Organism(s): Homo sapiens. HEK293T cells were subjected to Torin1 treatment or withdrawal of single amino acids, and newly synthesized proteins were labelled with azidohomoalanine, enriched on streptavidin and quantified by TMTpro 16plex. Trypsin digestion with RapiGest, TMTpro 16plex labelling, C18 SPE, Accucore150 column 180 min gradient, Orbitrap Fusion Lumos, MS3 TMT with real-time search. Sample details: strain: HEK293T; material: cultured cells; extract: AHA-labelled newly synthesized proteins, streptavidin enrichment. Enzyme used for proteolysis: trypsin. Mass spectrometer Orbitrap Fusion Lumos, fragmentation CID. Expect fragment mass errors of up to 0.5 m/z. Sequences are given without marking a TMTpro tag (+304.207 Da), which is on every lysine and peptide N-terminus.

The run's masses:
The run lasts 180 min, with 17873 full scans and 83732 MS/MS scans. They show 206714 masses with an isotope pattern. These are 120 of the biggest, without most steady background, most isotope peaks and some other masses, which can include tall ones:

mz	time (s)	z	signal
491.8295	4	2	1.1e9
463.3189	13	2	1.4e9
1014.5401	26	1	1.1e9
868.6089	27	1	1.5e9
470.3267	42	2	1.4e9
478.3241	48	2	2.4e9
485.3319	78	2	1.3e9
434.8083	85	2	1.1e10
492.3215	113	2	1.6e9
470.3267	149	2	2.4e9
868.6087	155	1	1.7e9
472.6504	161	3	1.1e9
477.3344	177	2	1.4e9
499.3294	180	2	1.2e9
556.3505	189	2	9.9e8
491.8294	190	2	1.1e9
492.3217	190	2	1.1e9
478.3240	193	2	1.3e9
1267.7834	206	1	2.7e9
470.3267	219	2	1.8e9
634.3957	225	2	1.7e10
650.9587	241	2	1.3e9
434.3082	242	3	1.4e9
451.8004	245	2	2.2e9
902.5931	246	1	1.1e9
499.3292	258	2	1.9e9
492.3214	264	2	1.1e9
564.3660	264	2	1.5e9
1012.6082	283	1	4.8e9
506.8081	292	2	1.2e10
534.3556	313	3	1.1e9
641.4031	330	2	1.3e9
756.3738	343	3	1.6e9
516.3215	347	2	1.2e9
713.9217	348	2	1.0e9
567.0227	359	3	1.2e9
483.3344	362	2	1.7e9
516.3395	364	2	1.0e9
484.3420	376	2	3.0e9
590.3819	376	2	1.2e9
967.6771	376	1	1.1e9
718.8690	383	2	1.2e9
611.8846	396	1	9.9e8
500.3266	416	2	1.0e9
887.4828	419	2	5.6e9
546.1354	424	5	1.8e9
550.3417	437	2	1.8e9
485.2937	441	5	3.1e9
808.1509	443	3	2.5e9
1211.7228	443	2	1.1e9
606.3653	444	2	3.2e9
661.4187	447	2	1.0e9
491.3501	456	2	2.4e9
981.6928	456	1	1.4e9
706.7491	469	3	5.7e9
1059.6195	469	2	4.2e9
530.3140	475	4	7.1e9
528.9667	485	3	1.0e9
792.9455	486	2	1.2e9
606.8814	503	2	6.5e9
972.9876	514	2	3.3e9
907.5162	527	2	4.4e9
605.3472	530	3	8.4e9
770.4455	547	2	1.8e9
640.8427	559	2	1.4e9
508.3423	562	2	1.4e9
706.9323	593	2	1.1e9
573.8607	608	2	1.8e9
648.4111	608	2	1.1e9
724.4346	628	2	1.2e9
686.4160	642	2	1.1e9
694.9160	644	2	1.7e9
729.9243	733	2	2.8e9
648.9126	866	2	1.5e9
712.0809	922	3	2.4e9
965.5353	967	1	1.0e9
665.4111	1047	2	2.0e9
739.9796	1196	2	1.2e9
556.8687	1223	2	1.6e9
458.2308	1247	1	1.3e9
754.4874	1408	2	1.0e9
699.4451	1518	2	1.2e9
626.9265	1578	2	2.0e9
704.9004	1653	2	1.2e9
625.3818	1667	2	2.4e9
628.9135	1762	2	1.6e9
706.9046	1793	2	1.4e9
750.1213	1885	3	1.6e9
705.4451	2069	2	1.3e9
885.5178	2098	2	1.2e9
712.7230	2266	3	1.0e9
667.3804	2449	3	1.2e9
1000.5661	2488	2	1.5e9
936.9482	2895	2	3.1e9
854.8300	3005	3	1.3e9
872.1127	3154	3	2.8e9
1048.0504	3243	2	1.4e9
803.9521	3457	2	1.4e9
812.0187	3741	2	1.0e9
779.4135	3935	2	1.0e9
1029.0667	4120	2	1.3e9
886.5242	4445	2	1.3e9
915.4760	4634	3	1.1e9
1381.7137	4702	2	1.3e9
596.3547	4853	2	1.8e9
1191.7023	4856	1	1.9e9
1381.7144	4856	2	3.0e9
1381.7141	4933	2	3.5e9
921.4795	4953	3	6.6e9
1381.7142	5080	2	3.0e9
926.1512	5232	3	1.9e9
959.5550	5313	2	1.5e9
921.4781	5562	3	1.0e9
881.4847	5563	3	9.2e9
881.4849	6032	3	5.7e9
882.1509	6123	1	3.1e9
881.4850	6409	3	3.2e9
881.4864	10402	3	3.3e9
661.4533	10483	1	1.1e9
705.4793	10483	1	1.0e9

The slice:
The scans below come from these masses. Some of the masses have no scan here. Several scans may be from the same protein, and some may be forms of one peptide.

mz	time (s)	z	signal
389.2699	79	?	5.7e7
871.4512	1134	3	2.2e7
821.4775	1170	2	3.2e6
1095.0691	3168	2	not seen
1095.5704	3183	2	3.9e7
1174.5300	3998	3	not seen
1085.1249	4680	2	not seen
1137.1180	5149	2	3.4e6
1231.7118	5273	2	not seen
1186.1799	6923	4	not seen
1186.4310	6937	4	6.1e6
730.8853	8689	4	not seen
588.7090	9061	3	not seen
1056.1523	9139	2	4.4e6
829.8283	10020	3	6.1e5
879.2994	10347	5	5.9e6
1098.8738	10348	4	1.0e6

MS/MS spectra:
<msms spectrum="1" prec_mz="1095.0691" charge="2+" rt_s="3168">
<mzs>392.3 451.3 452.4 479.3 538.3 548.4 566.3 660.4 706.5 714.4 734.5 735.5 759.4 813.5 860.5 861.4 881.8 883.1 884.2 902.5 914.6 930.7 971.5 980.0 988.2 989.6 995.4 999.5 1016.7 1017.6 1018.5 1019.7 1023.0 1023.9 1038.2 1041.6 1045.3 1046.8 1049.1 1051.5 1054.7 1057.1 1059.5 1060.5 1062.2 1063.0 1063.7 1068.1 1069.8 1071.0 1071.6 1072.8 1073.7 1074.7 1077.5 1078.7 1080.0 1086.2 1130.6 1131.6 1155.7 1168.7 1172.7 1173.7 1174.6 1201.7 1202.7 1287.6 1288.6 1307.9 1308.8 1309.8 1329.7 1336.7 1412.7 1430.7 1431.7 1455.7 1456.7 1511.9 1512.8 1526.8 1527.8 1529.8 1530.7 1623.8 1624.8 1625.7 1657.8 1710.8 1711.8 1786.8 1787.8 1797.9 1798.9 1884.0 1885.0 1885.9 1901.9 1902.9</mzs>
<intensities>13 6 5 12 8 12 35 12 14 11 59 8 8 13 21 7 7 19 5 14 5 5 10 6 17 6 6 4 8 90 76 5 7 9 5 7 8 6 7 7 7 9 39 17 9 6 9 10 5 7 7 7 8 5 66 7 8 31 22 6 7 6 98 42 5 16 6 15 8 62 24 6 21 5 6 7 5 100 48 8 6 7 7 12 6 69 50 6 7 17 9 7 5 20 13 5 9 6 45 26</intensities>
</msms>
Interpreted peaks:
- 392.3: b1
- 451.3: a2
- 479.3: b2
- 538.3: a3
- 548.4: b3-H2O
- 566.3: b3
- 660.4: y5
- 706.5: a5
- 734.5: b5
- 735.5: b5 13C
- 759.4: y6
- 813.5: b6-H2O
- 860.5: y7
- 861.4: y7 13C
- 902.5: b7
- 971.5: y8-NH3
- 989.6: a8
- 999.5: b8-H2O
- 1017.6: b8
- 1041.6: y9-H2O
- 1059.5: y9
- 1060.5: y9 13C
- 1086.2: parent-H2O^2+
- 1130.6: b9
- 1131.6: b9 13C
- 1155.7: y10-NH3
- 1172.7: y10
- 1173.7: y10 13C
- 1201.7: b10
- 1202.7: b10 13C
- 1287.6: y11
- 1288.6: y11 13C
- 1329.7: b11
- 1412.7: b12-H2O
- 1430.7: b12
- 1431.7: b12 13C
- 1455.7: y13
- 1456.7: y13 13C
- 1511.9: b13-H2O
- 1526.8: y14
- 1527.8: y14 13C
- 1529.8: b13
- 1530.7: b13 13C
- 1623.8: y15
- 1624.8: y15 13C
- 1657.8: b14
- 1710.8: y16
- 1711.8: y16 13C
- 1786.8: b15
- 1787.8: b15 13C
- 1797.9: y17
- 1798.9: y17 13C
- 1884.0: b16-H2O
- 1885.0: b16-NH3
- 1885.9: b16-NH3 13C
- 1901.9: b16
- 1902.9: b16 13C
Likeliest peptide: SSSPAPADIAQTVQEDLR (confident, 99%)
Source protein: Ras GTPase-activating protein-binding protein 1 (G3BP1, Q13283)

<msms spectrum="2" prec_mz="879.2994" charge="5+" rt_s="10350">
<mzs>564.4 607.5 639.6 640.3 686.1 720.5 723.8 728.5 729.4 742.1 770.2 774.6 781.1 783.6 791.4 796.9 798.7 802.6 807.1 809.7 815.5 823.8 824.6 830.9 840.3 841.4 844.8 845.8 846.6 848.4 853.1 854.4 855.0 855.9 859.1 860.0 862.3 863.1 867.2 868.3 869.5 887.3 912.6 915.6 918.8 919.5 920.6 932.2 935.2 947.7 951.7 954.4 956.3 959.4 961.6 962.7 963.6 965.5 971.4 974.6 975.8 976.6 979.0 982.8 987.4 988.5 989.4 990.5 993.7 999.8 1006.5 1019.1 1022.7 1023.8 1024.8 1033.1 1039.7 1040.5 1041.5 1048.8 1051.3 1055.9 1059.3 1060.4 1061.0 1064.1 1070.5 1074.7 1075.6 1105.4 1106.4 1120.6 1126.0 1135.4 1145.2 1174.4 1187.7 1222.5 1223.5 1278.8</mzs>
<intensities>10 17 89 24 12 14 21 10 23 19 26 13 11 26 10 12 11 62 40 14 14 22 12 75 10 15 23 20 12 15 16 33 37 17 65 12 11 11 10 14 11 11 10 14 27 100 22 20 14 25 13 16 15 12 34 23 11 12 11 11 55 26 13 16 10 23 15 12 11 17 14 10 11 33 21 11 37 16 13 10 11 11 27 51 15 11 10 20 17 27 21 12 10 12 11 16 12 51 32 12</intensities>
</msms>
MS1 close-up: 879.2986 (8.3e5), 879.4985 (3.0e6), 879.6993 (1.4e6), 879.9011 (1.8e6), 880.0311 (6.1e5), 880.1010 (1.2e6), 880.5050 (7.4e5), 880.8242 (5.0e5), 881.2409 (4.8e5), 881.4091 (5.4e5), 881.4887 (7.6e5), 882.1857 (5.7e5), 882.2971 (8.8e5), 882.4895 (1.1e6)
Interpreted peaks:
- 607.5: y5
- 639.6: b9^2+
- 720.5: y6
- 807.1: b19^3+
- 815.5: b5
- 848.4: y7
- 854.4: b13^2+
- 961.6: y8
- 962.7: y8 13C
- 975.8: b15^2+
- 1023.8: b16^2+ or y15^2+
- 1074.7: y9
- 1105.4: y16^2+
- 1187.7: y10
- 1222.5: y18^2+
- 1278.8: y19^2+
Likeliest peptide: GSRPLLSFDPAFDELPHYALLKELLIQIFSTPR (confident, 99%)
Source protein: Ribosome biogenesis protein BRX1 homolog (BRIX1, Q8TDN6)

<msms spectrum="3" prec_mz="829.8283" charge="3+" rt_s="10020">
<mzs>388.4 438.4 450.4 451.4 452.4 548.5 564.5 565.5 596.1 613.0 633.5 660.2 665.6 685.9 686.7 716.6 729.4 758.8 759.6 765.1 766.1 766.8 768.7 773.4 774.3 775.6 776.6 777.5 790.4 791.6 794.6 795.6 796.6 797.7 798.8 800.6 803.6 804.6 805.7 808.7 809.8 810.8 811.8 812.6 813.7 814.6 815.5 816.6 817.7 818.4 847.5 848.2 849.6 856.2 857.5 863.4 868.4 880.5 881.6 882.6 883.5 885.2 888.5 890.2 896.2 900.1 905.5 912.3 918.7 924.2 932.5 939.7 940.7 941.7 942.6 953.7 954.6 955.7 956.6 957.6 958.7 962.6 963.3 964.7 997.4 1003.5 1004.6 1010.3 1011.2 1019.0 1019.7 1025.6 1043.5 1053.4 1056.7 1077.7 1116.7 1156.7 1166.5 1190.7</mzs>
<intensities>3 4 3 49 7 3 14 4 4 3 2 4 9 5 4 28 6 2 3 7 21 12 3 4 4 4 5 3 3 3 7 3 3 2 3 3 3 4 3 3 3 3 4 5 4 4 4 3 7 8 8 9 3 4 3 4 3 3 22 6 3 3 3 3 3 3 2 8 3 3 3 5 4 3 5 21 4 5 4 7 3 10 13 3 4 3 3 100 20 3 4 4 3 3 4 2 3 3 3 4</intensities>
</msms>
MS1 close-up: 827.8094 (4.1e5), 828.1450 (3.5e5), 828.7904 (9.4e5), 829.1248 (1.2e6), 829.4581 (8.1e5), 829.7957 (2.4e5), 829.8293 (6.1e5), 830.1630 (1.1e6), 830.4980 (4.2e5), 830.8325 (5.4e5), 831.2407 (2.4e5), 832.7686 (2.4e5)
Interpreted peaks:
- 451.4: y1
- 452.4: y1 13C
- 564.5: y2
- 565.5: y2 13C
- 665.6: y3
- 716.6: b11^2+
- 766.1: b12^2+
- 776.6: y4-H2O
- 777.5: y4-H2O 13C
- 794.6: y4
- 795.6: y4 13C
- 881.6: b6
- 882.6: b6 13C
- 939.7: y5-H2O
- 953.7: b15-H2O^2+
- 957.6: y5
- 958.7: y5 13C
- 962.6: b15^2+
- 1010.3: b16-H2O^2+
- 1056.7: y6
- 1077.7: b8
- 1190.7: b9
Likeliest peptide: TGAFSIPVIQIVYETLK (confident, 99%)
Source protein: ATP-dependent RNA helicase DDX1 (DDX1, Q92499)

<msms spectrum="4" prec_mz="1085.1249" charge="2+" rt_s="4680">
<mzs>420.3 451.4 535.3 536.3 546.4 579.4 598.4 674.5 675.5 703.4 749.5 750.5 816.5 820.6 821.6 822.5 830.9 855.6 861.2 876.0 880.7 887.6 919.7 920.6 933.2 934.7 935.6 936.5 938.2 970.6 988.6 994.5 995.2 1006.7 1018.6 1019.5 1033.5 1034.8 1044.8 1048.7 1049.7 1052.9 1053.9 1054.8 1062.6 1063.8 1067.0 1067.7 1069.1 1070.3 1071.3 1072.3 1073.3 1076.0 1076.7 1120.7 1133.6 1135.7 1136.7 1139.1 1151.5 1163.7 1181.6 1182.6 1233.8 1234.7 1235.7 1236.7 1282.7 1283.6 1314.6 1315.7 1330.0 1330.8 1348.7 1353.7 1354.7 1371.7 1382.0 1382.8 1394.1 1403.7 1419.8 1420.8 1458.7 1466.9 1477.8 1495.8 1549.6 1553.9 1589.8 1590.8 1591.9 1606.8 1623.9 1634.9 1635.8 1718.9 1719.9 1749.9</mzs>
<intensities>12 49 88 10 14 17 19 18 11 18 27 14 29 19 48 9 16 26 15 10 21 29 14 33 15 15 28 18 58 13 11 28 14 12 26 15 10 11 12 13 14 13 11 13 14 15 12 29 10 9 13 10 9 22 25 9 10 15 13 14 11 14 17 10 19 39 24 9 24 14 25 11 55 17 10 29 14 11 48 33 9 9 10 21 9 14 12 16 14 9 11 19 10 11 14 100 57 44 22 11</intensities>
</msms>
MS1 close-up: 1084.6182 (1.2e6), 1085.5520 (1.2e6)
Interpreted peaks:
- 451.4: y1
- 546.4: b3
- 579.4: y2
- 674.5: b4
- 749.5: y4
- 750.5: y4 13C
- 821.6: b5
- 822.5: b5 13C
- 934.7: b6
- 935.6: y5
- 936.5: y5 13C
- 1006.7: y6
- 1049.7: b7
- 1120.7: y7
- 1163.7: b8
- 1234.7: b9
- 1235.7: y8
- 1236.7: y8 13C
- 1348.7: y9
- 1420.8: b10
- 1477.8: b11
- 1495.8: y10
- 1590.8: b12
- 1591.9: b12 13C
- 1606.8: y11-NH3
- 1623.9: y11
- 1718.9: b13
- 1719.9: b13 13C
Likeliest peptide: AAVQFLN(deam)NAWGIQK (probable, 90%); or AAVQFLNN(deam)AWGIQK (unlikely, 10%)
Source protein: U3 small nucleolar RNA-associated protein NOL7 (NOL7, Q9UMY1)

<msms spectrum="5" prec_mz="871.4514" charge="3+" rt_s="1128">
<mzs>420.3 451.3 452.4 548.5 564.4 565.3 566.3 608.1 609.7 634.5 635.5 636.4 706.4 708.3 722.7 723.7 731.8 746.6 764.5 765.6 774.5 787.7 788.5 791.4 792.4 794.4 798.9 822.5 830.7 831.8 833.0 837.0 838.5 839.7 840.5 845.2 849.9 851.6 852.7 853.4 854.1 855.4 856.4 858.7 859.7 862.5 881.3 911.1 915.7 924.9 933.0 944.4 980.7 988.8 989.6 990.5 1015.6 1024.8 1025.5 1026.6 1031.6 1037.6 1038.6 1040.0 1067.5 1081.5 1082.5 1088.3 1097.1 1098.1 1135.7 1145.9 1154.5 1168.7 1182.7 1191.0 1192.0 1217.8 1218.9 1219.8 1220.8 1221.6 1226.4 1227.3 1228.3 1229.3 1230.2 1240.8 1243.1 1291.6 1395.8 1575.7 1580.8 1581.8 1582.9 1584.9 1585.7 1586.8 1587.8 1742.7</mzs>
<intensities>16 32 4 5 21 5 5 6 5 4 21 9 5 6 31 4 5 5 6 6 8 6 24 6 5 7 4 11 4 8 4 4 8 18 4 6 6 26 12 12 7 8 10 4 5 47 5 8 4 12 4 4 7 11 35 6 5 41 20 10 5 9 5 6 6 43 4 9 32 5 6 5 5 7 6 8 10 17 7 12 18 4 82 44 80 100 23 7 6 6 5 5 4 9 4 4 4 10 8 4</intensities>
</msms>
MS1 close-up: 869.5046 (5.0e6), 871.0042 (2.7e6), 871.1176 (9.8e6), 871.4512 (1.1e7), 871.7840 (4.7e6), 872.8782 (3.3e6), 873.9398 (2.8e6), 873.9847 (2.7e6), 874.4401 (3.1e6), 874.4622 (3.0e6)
Interpreted peaks:
- 420.3: b1
- 451.3: y1
- 452.4: y1 13C
- 564.4: y2
- 565.3: y2 13C
- 566.3: b8^2+
- 635.5: y3
- 636.4: y3 13C
- 722.7: b11^2+
- 764.5: y4
- 788.5: b12^2+
- 851.6: y5
- 852.7: y5 13C
- 853.4: y13-H2O^2+
- 862.5: y13^2+
- 911.1: y14^2+
- 924.9: b14^2+
- 1024.8: b16^2+
- 1037.6: y6
- 1038.6: y6 13C
- 1081.5: b17^2+
- 1088.3: y17-H2O^2+
- 1097.1: y17^2+
- 1168.7: y7
- 1575.7: b12
Likeliest peptide: DN(deam)TRPGANSPEMWSEAIK (possible, 60%); or DNTRPGAN(deam)SPEMWSEAIK (unlikely, 30%)
Source protein: ATP-dependent RNA helicase DDX1 (DDX1, Q92499)

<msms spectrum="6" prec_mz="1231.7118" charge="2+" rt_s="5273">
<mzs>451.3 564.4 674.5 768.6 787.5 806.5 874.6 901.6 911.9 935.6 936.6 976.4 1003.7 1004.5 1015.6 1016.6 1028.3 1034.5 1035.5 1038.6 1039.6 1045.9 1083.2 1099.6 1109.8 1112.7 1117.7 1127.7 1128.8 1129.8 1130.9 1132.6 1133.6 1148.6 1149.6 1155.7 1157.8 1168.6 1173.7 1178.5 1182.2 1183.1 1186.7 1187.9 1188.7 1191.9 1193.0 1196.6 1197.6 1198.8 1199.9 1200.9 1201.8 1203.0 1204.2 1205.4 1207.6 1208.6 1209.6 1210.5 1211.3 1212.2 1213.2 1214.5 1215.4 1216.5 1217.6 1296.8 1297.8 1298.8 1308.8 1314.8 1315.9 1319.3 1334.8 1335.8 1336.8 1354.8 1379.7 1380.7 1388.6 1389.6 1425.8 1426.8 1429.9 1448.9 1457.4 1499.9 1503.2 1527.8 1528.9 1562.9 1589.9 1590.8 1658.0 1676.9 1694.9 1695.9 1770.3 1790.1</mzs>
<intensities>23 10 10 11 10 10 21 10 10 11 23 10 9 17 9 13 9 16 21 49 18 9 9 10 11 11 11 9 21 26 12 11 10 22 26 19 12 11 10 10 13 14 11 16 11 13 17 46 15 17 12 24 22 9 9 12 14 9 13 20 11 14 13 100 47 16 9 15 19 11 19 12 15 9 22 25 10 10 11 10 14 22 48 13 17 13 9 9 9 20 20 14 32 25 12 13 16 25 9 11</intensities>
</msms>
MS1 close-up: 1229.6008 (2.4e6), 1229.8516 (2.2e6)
Interpreted peaks:
- 451.3: y1
- 564.4: y2
- 674.5: b4
- 787.5: b5
- 806.5: y4
- 901.6: b6
- 935.6: y5
- 1015.6: b7
- 1016.6: y6-H2O
- 1034.5: y6
- 1128.8: b8
- 1148.6: y7
- 1297.8: b10-NH3
- 1298.8: b10-NH3 13C
- 1314.8: b10
- 1334.8: y9
- 1527.8: b12
- 1528.9: b12 13C
Likeliest peptide: ALNALNNLSVNVENQIK (confident, 99%)
Source protein: Armadillo repeat-containing protein 10 (ARMC10, Q8N2F6)

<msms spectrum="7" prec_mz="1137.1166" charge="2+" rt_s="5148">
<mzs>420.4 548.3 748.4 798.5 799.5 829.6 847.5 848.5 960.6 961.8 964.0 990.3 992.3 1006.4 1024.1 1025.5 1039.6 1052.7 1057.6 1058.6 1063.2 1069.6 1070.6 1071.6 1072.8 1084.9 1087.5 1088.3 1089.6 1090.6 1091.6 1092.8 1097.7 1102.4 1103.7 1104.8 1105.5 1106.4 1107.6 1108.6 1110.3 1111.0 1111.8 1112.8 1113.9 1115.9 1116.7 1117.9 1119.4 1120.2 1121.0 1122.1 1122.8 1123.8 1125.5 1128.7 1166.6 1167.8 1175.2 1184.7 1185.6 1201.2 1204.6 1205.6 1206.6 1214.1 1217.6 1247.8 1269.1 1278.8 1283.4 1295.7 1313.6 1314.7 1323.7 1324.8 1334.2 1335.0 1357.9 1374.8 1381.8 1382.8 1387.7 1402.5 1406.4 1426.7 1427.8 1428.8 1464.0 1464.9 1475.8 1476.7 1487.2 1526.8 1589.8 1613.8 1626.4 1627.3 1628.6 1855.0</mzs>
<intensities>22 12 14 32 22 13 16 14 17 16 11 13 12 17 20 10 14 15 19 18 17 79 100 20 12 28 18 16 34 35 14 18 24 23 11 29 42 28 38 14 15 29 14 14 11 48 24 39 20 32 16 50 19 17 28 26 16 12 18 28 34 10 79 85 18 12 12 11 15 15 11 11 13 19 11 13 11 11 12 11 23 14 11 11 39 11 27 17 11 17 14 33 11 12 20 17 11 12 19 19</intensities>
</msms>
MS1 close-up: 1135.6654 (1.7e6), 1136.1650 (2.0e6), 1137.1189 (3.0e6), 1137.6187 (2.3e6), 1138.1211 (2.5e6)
Interpreted peaks:
- 420.4: b1
- 548.3: b2
- 748.4: b4
- 798.5: y8
- 829.6: b5-H2O
- 847.5: b5
- 960.6: b6
- 1069.6: y11
- 1089.6: b7
- 1166.6: y12-H2O
- 1184.7: y12
- 1204.6: b8
- 1295.7: y13-H2O
- 1313.6: y13
- 1426.7: y14
- 1475.8: b11
Likeliest peptide: DQLSVLEN(deam)GVDIVVGTPGR (probable, 85%); or another sequence or form (unlikely, 15%)
Source protein: ATP-dependent RNA helicase DDX1 (DDX1, Q92499)

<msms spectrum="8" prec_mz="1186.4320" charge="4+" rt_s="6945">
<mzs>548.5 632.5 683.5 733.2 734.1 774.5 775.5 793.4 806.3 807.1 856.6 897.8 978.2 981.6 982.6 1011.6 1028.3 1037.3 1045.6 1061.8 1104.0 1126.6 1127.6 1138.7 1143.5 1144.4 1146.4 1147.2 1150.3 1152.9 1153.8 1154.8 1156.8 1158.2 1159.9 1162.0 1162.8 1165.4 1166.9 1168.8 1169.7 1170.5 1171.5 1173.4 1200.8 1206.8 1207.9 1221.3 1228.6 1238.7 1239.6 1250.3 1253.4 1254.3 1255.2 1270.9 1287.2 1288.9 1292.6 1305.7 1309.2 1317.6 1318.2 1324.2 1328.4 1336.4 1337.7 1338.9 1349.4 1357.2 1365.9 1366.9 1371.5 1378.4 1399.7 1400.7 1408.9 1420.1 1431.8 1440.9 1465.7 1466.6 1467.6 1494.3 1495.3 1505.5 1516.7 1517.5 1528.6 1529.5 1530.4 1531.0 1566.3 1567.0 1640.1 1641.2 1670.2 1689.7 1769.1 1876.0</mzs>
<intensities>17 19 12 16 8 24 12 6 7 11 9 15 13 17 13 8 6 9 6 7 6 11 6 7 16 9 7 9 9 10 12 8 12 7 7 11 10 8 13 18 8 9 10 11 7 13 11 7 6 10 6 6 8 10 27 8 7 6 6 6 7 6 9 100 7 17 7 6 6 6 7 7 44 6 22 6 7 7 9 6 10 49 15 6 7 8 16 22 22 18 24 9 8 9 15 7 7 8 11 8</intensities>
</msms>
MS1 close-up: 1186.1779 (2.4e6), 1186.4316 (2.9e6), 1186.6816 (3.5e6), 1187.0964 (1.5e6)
Interpreted peaks:
- 548.5: y2
- 632.5: b3
- 683.5: b10^2+
- 733.2: b11^2+
- 774.5: y4
- 775.5: y4 13C
- 981.6: b6
- 982.6: b6 13C
- 1126.6: y21^3+
- 1206.8: y5
- 1207.9: y5 13C
- 1288.9: y6-NH3
- 1305.7: y6
- 1440.9: b21^2+
- 1505.5: b22^2+
- 1516.7: y18^2+
- 1566.3: y19^2+
Likeliest peptide: TLLPHDPTADVFVTPAEEKPIEIQWVKPEPK selected as M+1 (possible, 55%); or TLLPHDPTADVFVTPAEEKPIEIQ(deam)WVKPEPK (unlikely, 25%); or another sequence or form (unlikely, 20%)
Source protein: Ribosome biogenesis protein BRX1 homolog (BRIX1, Q8TDN6)

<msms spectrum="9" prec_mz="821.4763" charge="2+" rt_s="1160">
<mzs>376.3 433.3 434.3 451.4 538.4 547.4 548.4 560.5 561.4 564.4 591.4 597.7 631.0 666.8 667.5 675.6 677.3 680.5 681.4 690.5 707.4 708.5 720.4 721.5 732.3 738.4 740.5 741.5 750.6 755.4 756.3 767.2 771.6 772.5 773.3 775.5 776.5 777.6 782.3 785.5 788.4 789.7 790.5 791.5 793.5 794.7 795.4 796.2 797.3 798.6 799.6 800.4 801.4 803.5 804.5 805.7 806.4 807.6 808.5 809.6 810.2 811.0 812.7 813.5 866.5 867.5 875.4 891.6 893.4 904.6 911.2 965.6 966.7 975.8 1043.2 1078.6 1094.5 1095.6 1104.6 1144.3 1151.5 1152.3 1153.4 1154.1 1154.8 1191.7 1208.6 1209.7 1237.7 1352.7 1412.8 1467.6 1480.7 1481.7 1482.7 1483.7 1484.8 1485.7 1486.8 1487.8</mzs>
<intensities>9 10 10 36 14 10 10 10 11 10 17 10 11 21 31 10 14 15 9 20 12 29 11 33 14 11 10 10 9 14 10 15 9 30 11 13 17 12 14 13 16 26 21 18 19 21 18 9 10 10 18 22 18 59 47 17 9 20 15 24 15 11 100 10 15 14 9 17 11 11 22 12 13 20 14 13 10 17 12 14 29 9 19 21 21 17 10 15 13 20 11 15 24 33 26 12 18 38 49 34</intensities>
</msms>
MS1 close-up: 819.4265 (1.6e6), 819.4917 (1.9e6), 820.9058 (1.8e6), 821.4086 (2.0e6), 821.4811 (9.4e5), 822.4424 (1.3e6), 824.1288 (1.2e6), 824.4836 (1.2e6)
Interpreted peaks:
- 433.3: b1
- 451.4: y1
- 538.4: y2
- 564.4: b2
- 667.5: y3
- 677.3: b3
- 721.5: y4-NH3
- 738.4: y4
- 812.7: parent-H2O^2+
- 904.6: b5
- 965.6: y6
- 1078.6: y7
- 1104.6: b7
- 1191.7: b8
- 1209.7: y8
Likeliest peptide: QMINLAESK (confident, 99%)
Source protein: MORC family CW-type zinc finger protein 3 (MORC3, Q14149)

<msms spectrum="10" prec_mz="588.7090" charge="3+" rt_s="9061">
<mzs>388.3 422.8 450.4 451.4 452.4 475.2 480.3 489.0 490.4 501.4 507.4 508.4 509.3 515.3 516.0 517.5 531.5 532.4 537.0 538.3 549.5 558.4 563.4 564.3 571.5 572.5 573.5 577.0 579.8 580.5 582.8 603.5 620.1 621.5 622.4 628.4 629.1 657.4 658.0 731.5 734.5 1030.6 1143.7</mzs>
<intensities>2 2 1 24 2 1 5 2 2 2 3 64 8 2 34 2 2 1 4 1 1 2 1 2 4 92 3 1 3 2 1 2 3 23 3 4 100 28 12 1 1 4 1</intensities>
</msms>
Interpreted peaks:
- 451.4: y1
- 452.4: y1 13C
- 480.3: b6^2+
- 490.4: y2-H2O
- 508.4: y2
- 509.3: y2 13C
- 516.0: b7^2+
- 572.5: b8^2+
- 620.1: b9-H2O^2+
- 621.5: y3
- 622.4: y3 13C
- 629.1: b9^2+
- 657.4: b10^2+
- 1030.6: b7
Likeliest peptide: LLAELDAIIGK (confident, 99%)
Source protein: MORC family CW-type zinc finger protein 3 (MORC3, Q14149)

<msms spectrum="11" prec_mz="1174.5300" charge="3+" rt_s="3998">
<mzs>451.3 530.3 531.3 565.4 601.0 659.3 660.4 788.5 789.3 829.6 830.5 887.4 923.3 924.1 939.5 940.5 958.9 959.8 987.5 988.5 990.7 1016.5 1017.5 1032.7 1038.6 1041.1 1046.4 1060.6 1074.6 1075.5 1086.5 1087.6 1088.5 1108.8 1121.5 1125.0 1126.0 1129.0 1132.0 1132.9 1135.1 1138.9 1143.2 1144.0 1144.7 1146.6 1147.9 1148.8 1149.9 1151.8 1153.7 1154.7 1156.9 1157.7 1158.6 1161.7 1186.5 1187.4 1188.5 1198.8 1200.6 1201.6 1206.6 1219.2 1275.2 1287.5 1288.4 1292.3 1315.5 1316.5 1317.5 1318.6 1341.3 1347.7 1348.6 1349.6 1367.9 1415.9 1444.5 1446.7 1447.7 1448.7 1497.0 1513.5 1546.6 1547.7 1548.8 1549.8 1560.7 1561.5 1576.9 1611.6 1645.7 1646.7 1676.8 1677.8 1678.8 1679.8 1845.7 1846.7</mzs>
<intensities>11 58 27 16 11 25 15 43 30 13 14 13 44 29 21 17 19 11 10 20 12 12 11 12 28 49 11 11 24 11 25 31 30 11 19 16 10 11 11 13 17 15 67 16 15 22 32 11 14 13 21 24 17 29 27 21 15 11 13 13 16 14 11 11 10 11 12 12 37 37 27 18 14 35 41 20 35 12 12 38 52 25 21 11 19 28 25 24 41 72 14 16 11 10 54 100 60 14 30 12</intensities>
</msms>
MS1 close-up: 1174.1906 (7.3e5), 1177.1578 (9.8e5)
Interpreted peaks:
- 530.3: y4
- 531.3: y4 13C
- 659.3: y5
- 788.5: y6
- 887.4: y7
- 923.3: y15^2+
- 939.5: b5
- 987.5: y16^2+
- 1086.5: b6
- 1087.6: y18^2+
- 1188.5: b18^2+
- 1200.6: b8
- 1201.6: b8 13C
- 1341.3: y23^2+
- 1347.7: b9
- 1446.7: b10
- 1547.7: b11
- 1548.8: b11 13C
- 1676.8: b12
Likeliest peptide: YQDEVFGGFVTEPQEESEEEVEEPEER selected as M+1 (possible, 55%); or YQDEVFGGFVTEPQ(deam)EESEEEVEEPEER (unlikely, 5%); or another sequence or form (possible, 40%)
Source protein: Ras GTPase-activating protein-binding protein 1 (G3BP1, Q13283), if the peptide is right

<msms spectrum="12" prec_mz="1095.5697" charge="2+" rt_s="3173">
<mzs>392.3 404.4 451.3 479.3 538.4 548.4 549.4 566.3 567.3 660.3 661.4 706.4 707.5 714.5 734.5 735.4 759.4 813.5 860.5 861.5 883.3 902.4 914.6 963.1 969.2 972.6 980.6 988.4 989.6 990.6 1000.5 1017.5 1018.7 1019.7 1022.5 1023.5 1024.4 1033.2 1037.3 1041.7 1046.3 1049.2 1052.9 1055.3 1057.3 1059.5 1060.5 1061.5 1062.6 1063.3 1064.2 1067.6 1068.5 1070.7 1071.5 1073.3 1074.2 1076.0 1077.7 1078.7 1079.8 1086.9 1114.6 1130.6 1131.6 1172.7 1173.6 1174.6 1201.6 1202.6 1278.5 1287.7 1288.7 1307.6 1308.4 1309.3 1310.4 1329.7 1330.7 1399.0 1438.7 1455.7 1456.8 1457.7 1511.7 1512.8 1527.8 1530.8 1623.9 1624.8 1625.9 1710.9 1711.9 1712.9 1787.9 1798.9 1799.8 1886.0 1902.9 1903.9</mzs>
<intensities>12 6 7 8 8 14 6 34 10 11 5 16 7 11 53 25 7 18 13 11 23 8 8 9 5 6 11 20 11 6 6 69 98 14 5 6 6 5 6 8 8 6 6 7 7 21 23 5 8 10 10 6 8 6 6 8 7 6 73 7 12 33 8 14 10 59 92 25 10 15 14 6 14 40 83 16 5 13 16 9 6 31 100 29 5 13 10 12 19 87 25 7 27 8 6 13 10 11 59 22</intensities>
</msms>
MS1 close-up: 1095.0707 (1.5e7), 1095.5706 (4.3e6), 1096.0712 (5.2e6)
Relative to scan 1, this peptide measures about 1.00 Da heavier. Shared peaks include scan 1's b5, b7, b8, b9, b10, y5, y6 and y7.
Interpreted peaks:
- 392.3: b1
- 451.3: a2
- 479.3: b2
- 538.4: a3
- 548.4: b3-H2O
- 549.4: b3-H2O 13C
- 566.3: b3
- 567.3: b3 13C
- 660.3: y5
- 661.4: y5 13C
- 706.4: a5
- 734.5: b5
- 735.4: b5 13C
- 759.4: y6
- 813.5: b6-H2O
- 860.5: y7
- 902.4: b7
- 972.6: y8-NH3
- 1000.5: b8-NH3
- 1017.5: b8
- 1060.5: y9
- 1061.5: y9 13C
- 1086.9: parent-H2O^2+
- 1130.6: b9
- 1131.6: b9 13C
- 1173.6: y10
- 1174.6: y10 13C
- 1201.6: b10
- 1288.7: y11
- 1330.7: b11
- 1438.7: y13-H2O
- 1456.8: y13
- 1457.7: y13 13C
- 1512.8: b13-H2O
- 1527.8: y14
- 1530.8: b13
- 1624.8: y15
- 1625.9: y15 13C
- 1711.9: y16
- 1712.9: y16 13C
- 1787.9: b15
- 1798.9: y17
- 1799.8: y17 13C
- 1886.0: b16-NH3
- 1902.9: b16
- 1903.9: b16 13C
Likeliest peptide: SSSPAPADIAQ(deam)TVQEDLR (probable, 85%); or another sequence or form (unlikely, 15%)
Source protein: Ras GTPase-activating protein-binding protein 1 (G3BP1, Q13283)

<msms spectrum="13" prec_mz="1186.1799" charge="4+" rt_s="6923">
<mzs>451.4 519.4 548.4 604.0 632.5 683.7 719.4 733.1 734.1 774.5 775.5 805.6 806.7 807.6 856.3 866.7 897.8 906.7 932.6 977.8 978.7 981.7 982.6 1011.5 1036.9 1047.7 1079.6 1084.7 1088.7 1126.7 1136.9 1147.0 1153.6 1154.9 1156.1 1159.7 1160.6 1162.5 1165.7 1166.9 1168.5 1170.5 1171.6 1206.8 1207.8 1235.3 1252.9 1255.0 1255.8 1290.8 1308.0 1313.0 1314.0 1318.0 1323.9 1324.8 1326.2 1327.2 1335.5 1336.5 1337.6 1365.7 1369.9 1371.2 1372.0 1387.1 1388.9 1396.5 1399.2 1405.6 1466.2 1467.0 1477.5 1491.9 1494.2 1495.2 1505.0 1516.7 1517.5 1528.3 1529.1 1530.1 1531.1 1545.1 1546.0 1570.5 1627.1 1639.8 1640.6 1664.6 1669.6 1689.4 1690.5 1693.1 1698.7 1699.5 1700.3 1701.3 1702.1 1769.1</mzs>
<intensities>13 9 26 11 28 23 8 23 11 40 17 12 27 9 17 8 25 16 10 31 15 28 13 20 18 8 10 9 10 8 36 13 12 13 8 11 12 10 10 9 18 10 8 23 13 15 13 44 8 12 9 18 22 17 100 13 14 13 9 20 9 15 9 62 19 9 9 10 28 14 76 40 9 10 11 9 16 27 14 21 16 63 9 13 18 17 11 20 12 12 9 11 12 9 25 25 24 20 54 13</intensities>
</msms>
Interpreted peaks:
- 451.4: y1
- 519.4: b2
- 548.4: y2
- 632.5: b3
- 733.1: b11^2+
- 774.5: y4
- 775.5: y4 13C
- 806.7: b12^2+
- 906.7: b14^2+
- 977.8: y17^3+
- 981.7: b6 or b16-H2O^2+
- 1206.8: y5
- 1207.8: y5 13C
- 1252.9: y13^2+
- 1323.9: b27^3+
- 1365.7: b10
- 1371.2: y28^3+
- 1466.2: y17^2+
- 1491.9: y7
- 1516.7: y18^2+
- 1639.8: y20^2+
- 1689.4: y21^2+
Likeliest peptide: TLLPHDPTADVFVTPAEEKPIEIQWVKPEPK (confident, 99%)
Source protein: Ribosome biogenesis protein BRX1 homolog (BRIX1, Q8TDN6)

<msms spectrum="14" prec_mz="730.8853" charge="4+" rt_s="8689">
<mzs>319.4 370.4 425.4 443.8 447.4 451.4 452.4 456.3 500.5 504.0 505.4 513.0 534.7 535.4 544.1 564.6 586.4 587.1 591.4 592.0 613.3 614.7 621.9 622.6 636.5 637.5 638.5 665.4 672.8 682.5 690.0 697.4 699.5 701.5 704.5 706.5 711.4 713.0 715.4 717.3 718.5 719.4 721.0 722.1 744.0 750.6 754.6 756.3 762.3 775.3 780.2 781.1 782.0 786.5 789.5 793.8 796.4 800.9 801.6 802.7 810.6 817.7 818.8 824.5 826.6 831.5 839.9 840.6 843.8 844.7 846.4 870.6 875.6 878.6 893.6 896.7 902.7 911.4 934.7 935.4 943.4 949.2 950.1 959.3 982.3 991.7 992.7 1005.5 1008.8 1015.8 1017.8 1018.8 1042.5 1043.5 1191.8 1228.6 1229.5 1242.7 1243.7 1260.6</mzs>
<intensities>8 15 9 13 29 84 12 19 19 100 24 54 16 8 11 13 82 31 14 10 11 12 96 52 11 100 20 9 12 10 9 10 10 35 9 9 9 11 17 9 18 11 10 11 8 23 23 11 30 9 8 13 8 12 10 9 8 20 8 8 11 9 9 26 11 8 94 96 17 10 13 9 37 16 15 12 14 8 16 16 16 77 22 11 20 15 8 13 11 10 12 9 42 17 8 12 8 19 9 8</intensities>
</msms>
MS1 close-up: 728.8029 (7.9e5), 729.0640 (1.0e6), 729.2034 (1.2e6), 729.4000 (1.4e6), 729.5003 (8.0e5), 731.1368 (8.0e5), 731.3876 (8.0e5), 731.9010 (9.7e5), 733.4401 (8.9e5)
Interpreted peaks:
- 319.4: y2^2+
- 451.4: y1
- 513.0: b6^2+
- 637.5: y2
- 638.5: y2 13C
- 682.5: b3
- 810.6: b4
- 826.6: b12^2+
- 839.9: y12^2+
- 875.6: y13^2+
- 911.4: b5
- 949.2: y14^2+
- 1005.5: y15^2+
- 1242.7: b8
- 1243.7: b8 13C
Likeliest peptide: FMVQTIFAPPNTSDMEAVWK (confident, 99%)
Source protein: Vesicle-associated membrane protein-associated protein A (VAPA, Q9P0L0)

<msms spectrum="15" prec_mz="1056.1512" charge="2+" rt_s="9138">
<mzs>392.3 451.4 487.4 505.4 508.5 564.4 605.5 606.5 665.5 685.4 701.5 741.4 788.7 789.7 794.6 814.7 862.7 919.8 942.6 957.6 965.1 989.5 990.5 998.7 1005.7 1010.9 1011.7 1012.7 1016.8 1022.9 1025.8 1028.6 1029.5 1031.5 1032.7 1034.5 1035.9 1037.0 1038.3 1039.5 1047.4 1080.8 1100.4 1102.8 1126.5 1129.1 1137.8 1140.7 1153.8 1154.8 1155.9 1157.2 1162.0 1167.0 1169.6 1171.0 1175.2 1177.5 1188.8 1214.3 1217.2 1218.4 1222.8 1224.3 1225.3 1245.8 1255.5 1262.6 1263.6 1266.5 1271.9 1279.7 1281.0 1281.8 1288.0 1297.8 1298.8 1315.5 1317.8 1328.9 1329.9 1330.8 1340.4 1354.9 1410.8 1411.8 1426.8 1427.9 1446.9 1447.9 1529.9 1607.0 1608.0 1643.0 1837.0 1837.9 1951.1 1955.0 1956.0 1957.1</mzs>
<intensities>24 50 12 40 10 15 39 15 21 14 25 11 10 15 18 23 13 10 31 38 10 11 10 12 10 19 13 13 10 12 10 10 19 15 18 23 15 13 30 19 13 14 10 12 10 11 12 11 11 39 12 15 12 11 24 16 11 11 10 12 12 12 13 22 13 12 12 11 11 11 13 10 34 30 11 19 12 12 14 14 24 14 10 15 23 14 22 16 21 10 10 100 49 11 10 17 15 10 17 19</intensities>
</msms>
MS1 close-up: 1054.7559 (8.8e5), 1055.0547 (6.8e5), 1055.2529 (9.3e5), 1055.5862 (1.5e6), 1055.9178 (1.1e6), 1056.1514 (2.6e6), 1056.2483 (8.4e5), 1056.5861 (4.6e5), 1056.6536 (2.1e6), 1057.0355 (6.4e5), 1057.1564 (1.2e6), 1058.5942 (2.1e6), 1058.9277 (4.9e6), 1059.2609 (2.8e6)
Relative to scan 3, the neutral mass is about 376.18 Da lighter. Recurring here: scan 3's y1, y2, y3, y4 and y5. Shifted by that mass: that scan's b6 to 505.4 (b2 here), b8 to 701.5 (b4 here), b9 to 814.7 (b5 here).
Interpreted peaks:
- 392.3: b1
- 451.4: y1
- 487.4: b2-H2O
- 505.4: b2
- 564.4: y2
- 665.5: y3
- 701.5: b4
- 794.6: y4
- 814.7: b5
- 942.6: b6
- 957.6: y5
- 1047.4: parent-H2O^2+
- 1137.8: b8-NH3
- 1154.8: b8
- 1155.9: b8 13C
- 1169.6: y7
- 1297.8: y8
- 1298.8: y8 13C
- 1317.8: b9
- 1410.8: y9
- 1411.8: y9 13C
- 1446.9: b10
- 1447.9: b10 13C
- 1529.9: b11-H2O
- 1607.0: y11
- 1608.0: y11 13C
- 1643.0: b12-H2O
Likeliest peptide: SIPVIQIVYETLK (confident, 99%)
Source protein: ATP-dependent RNA helicase DDX1 (DDX1, Q92499)

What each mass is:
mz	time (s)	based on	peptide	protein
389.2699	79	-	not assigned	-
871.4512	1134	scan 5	DN(deam)TRPGANSPEMWSEAIK (site uncertain)	DDX1
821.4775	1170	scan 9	QMINLAESK	MORC3
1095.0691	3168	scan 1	SSSPAPADIAQTVQEDLR	G3BP1
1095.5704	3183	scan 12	SSSPAPADIAQ(deam)TVQEDLR	G3BP1
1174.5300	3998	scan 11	YQDEVFGGFVTEPQEESEEEVEEPEER selected as M+1 (uncertain)	G3BP1, if the peptide is right
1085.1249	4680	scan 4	AAVQFLN(deam)NAWGIQK (site uncertain)	NOL7
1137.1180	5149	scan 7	DQLSVLEN(deam)GVDIVVGTPGR	DDX1
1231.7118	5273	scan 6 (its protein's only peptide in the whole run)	ALNALNNLSVNVENQIK	ARMC10 (rests on one peptide)
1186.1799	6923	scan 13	TLLPHDPTADVFVTPAEEKPIEIQWVKPEPK	BRIX1
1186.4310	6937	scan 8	TLLPHDPTADVFVTPAEEKPIEIQWVKPEPK selected as M+1 (uncertain)	BRIX1
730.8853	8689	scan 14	FMVQTIFAPPNTSDMEAVWK	VAPA
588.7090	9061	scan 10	LLAELDAIIGK	MORC3
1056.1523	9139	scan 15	SIPVIQIVYETLK	DDX1
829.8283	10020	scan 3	TGAFSIPVIQIVYETLK	DDX1
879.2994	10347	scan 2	GSRPLLSFDPAFDELPHYALLKELLIQIFSTPR	BRIX1
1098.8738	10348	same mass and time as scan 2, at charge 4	GSRPLLSFDPAFDELPHYALLKELLIQIFSTPR	BRIX1

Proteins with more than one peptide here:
- Scans 2, 8 and 13: 2 peptides of Ribosome biogenesis protein BRX1 homolog (BRIX1, Q8TDN6). These scans cover residues 161-193 and 296-326 of its 353 residues.
- Scans 3, 5, 7 and 15: 4 peptides of ATP-dependent RNA helicase DDX1 (DDX1, Q92499). These scans cover residues 53-69, 331-349 and 473-490 of its 740 residues.
- Scans 9 and 10: 2 peptides of MORC family CW-type zinc finger protein 3 (MORC3, Q14149). These scans cover residues 155-163 and 181-191 of its 939 residues.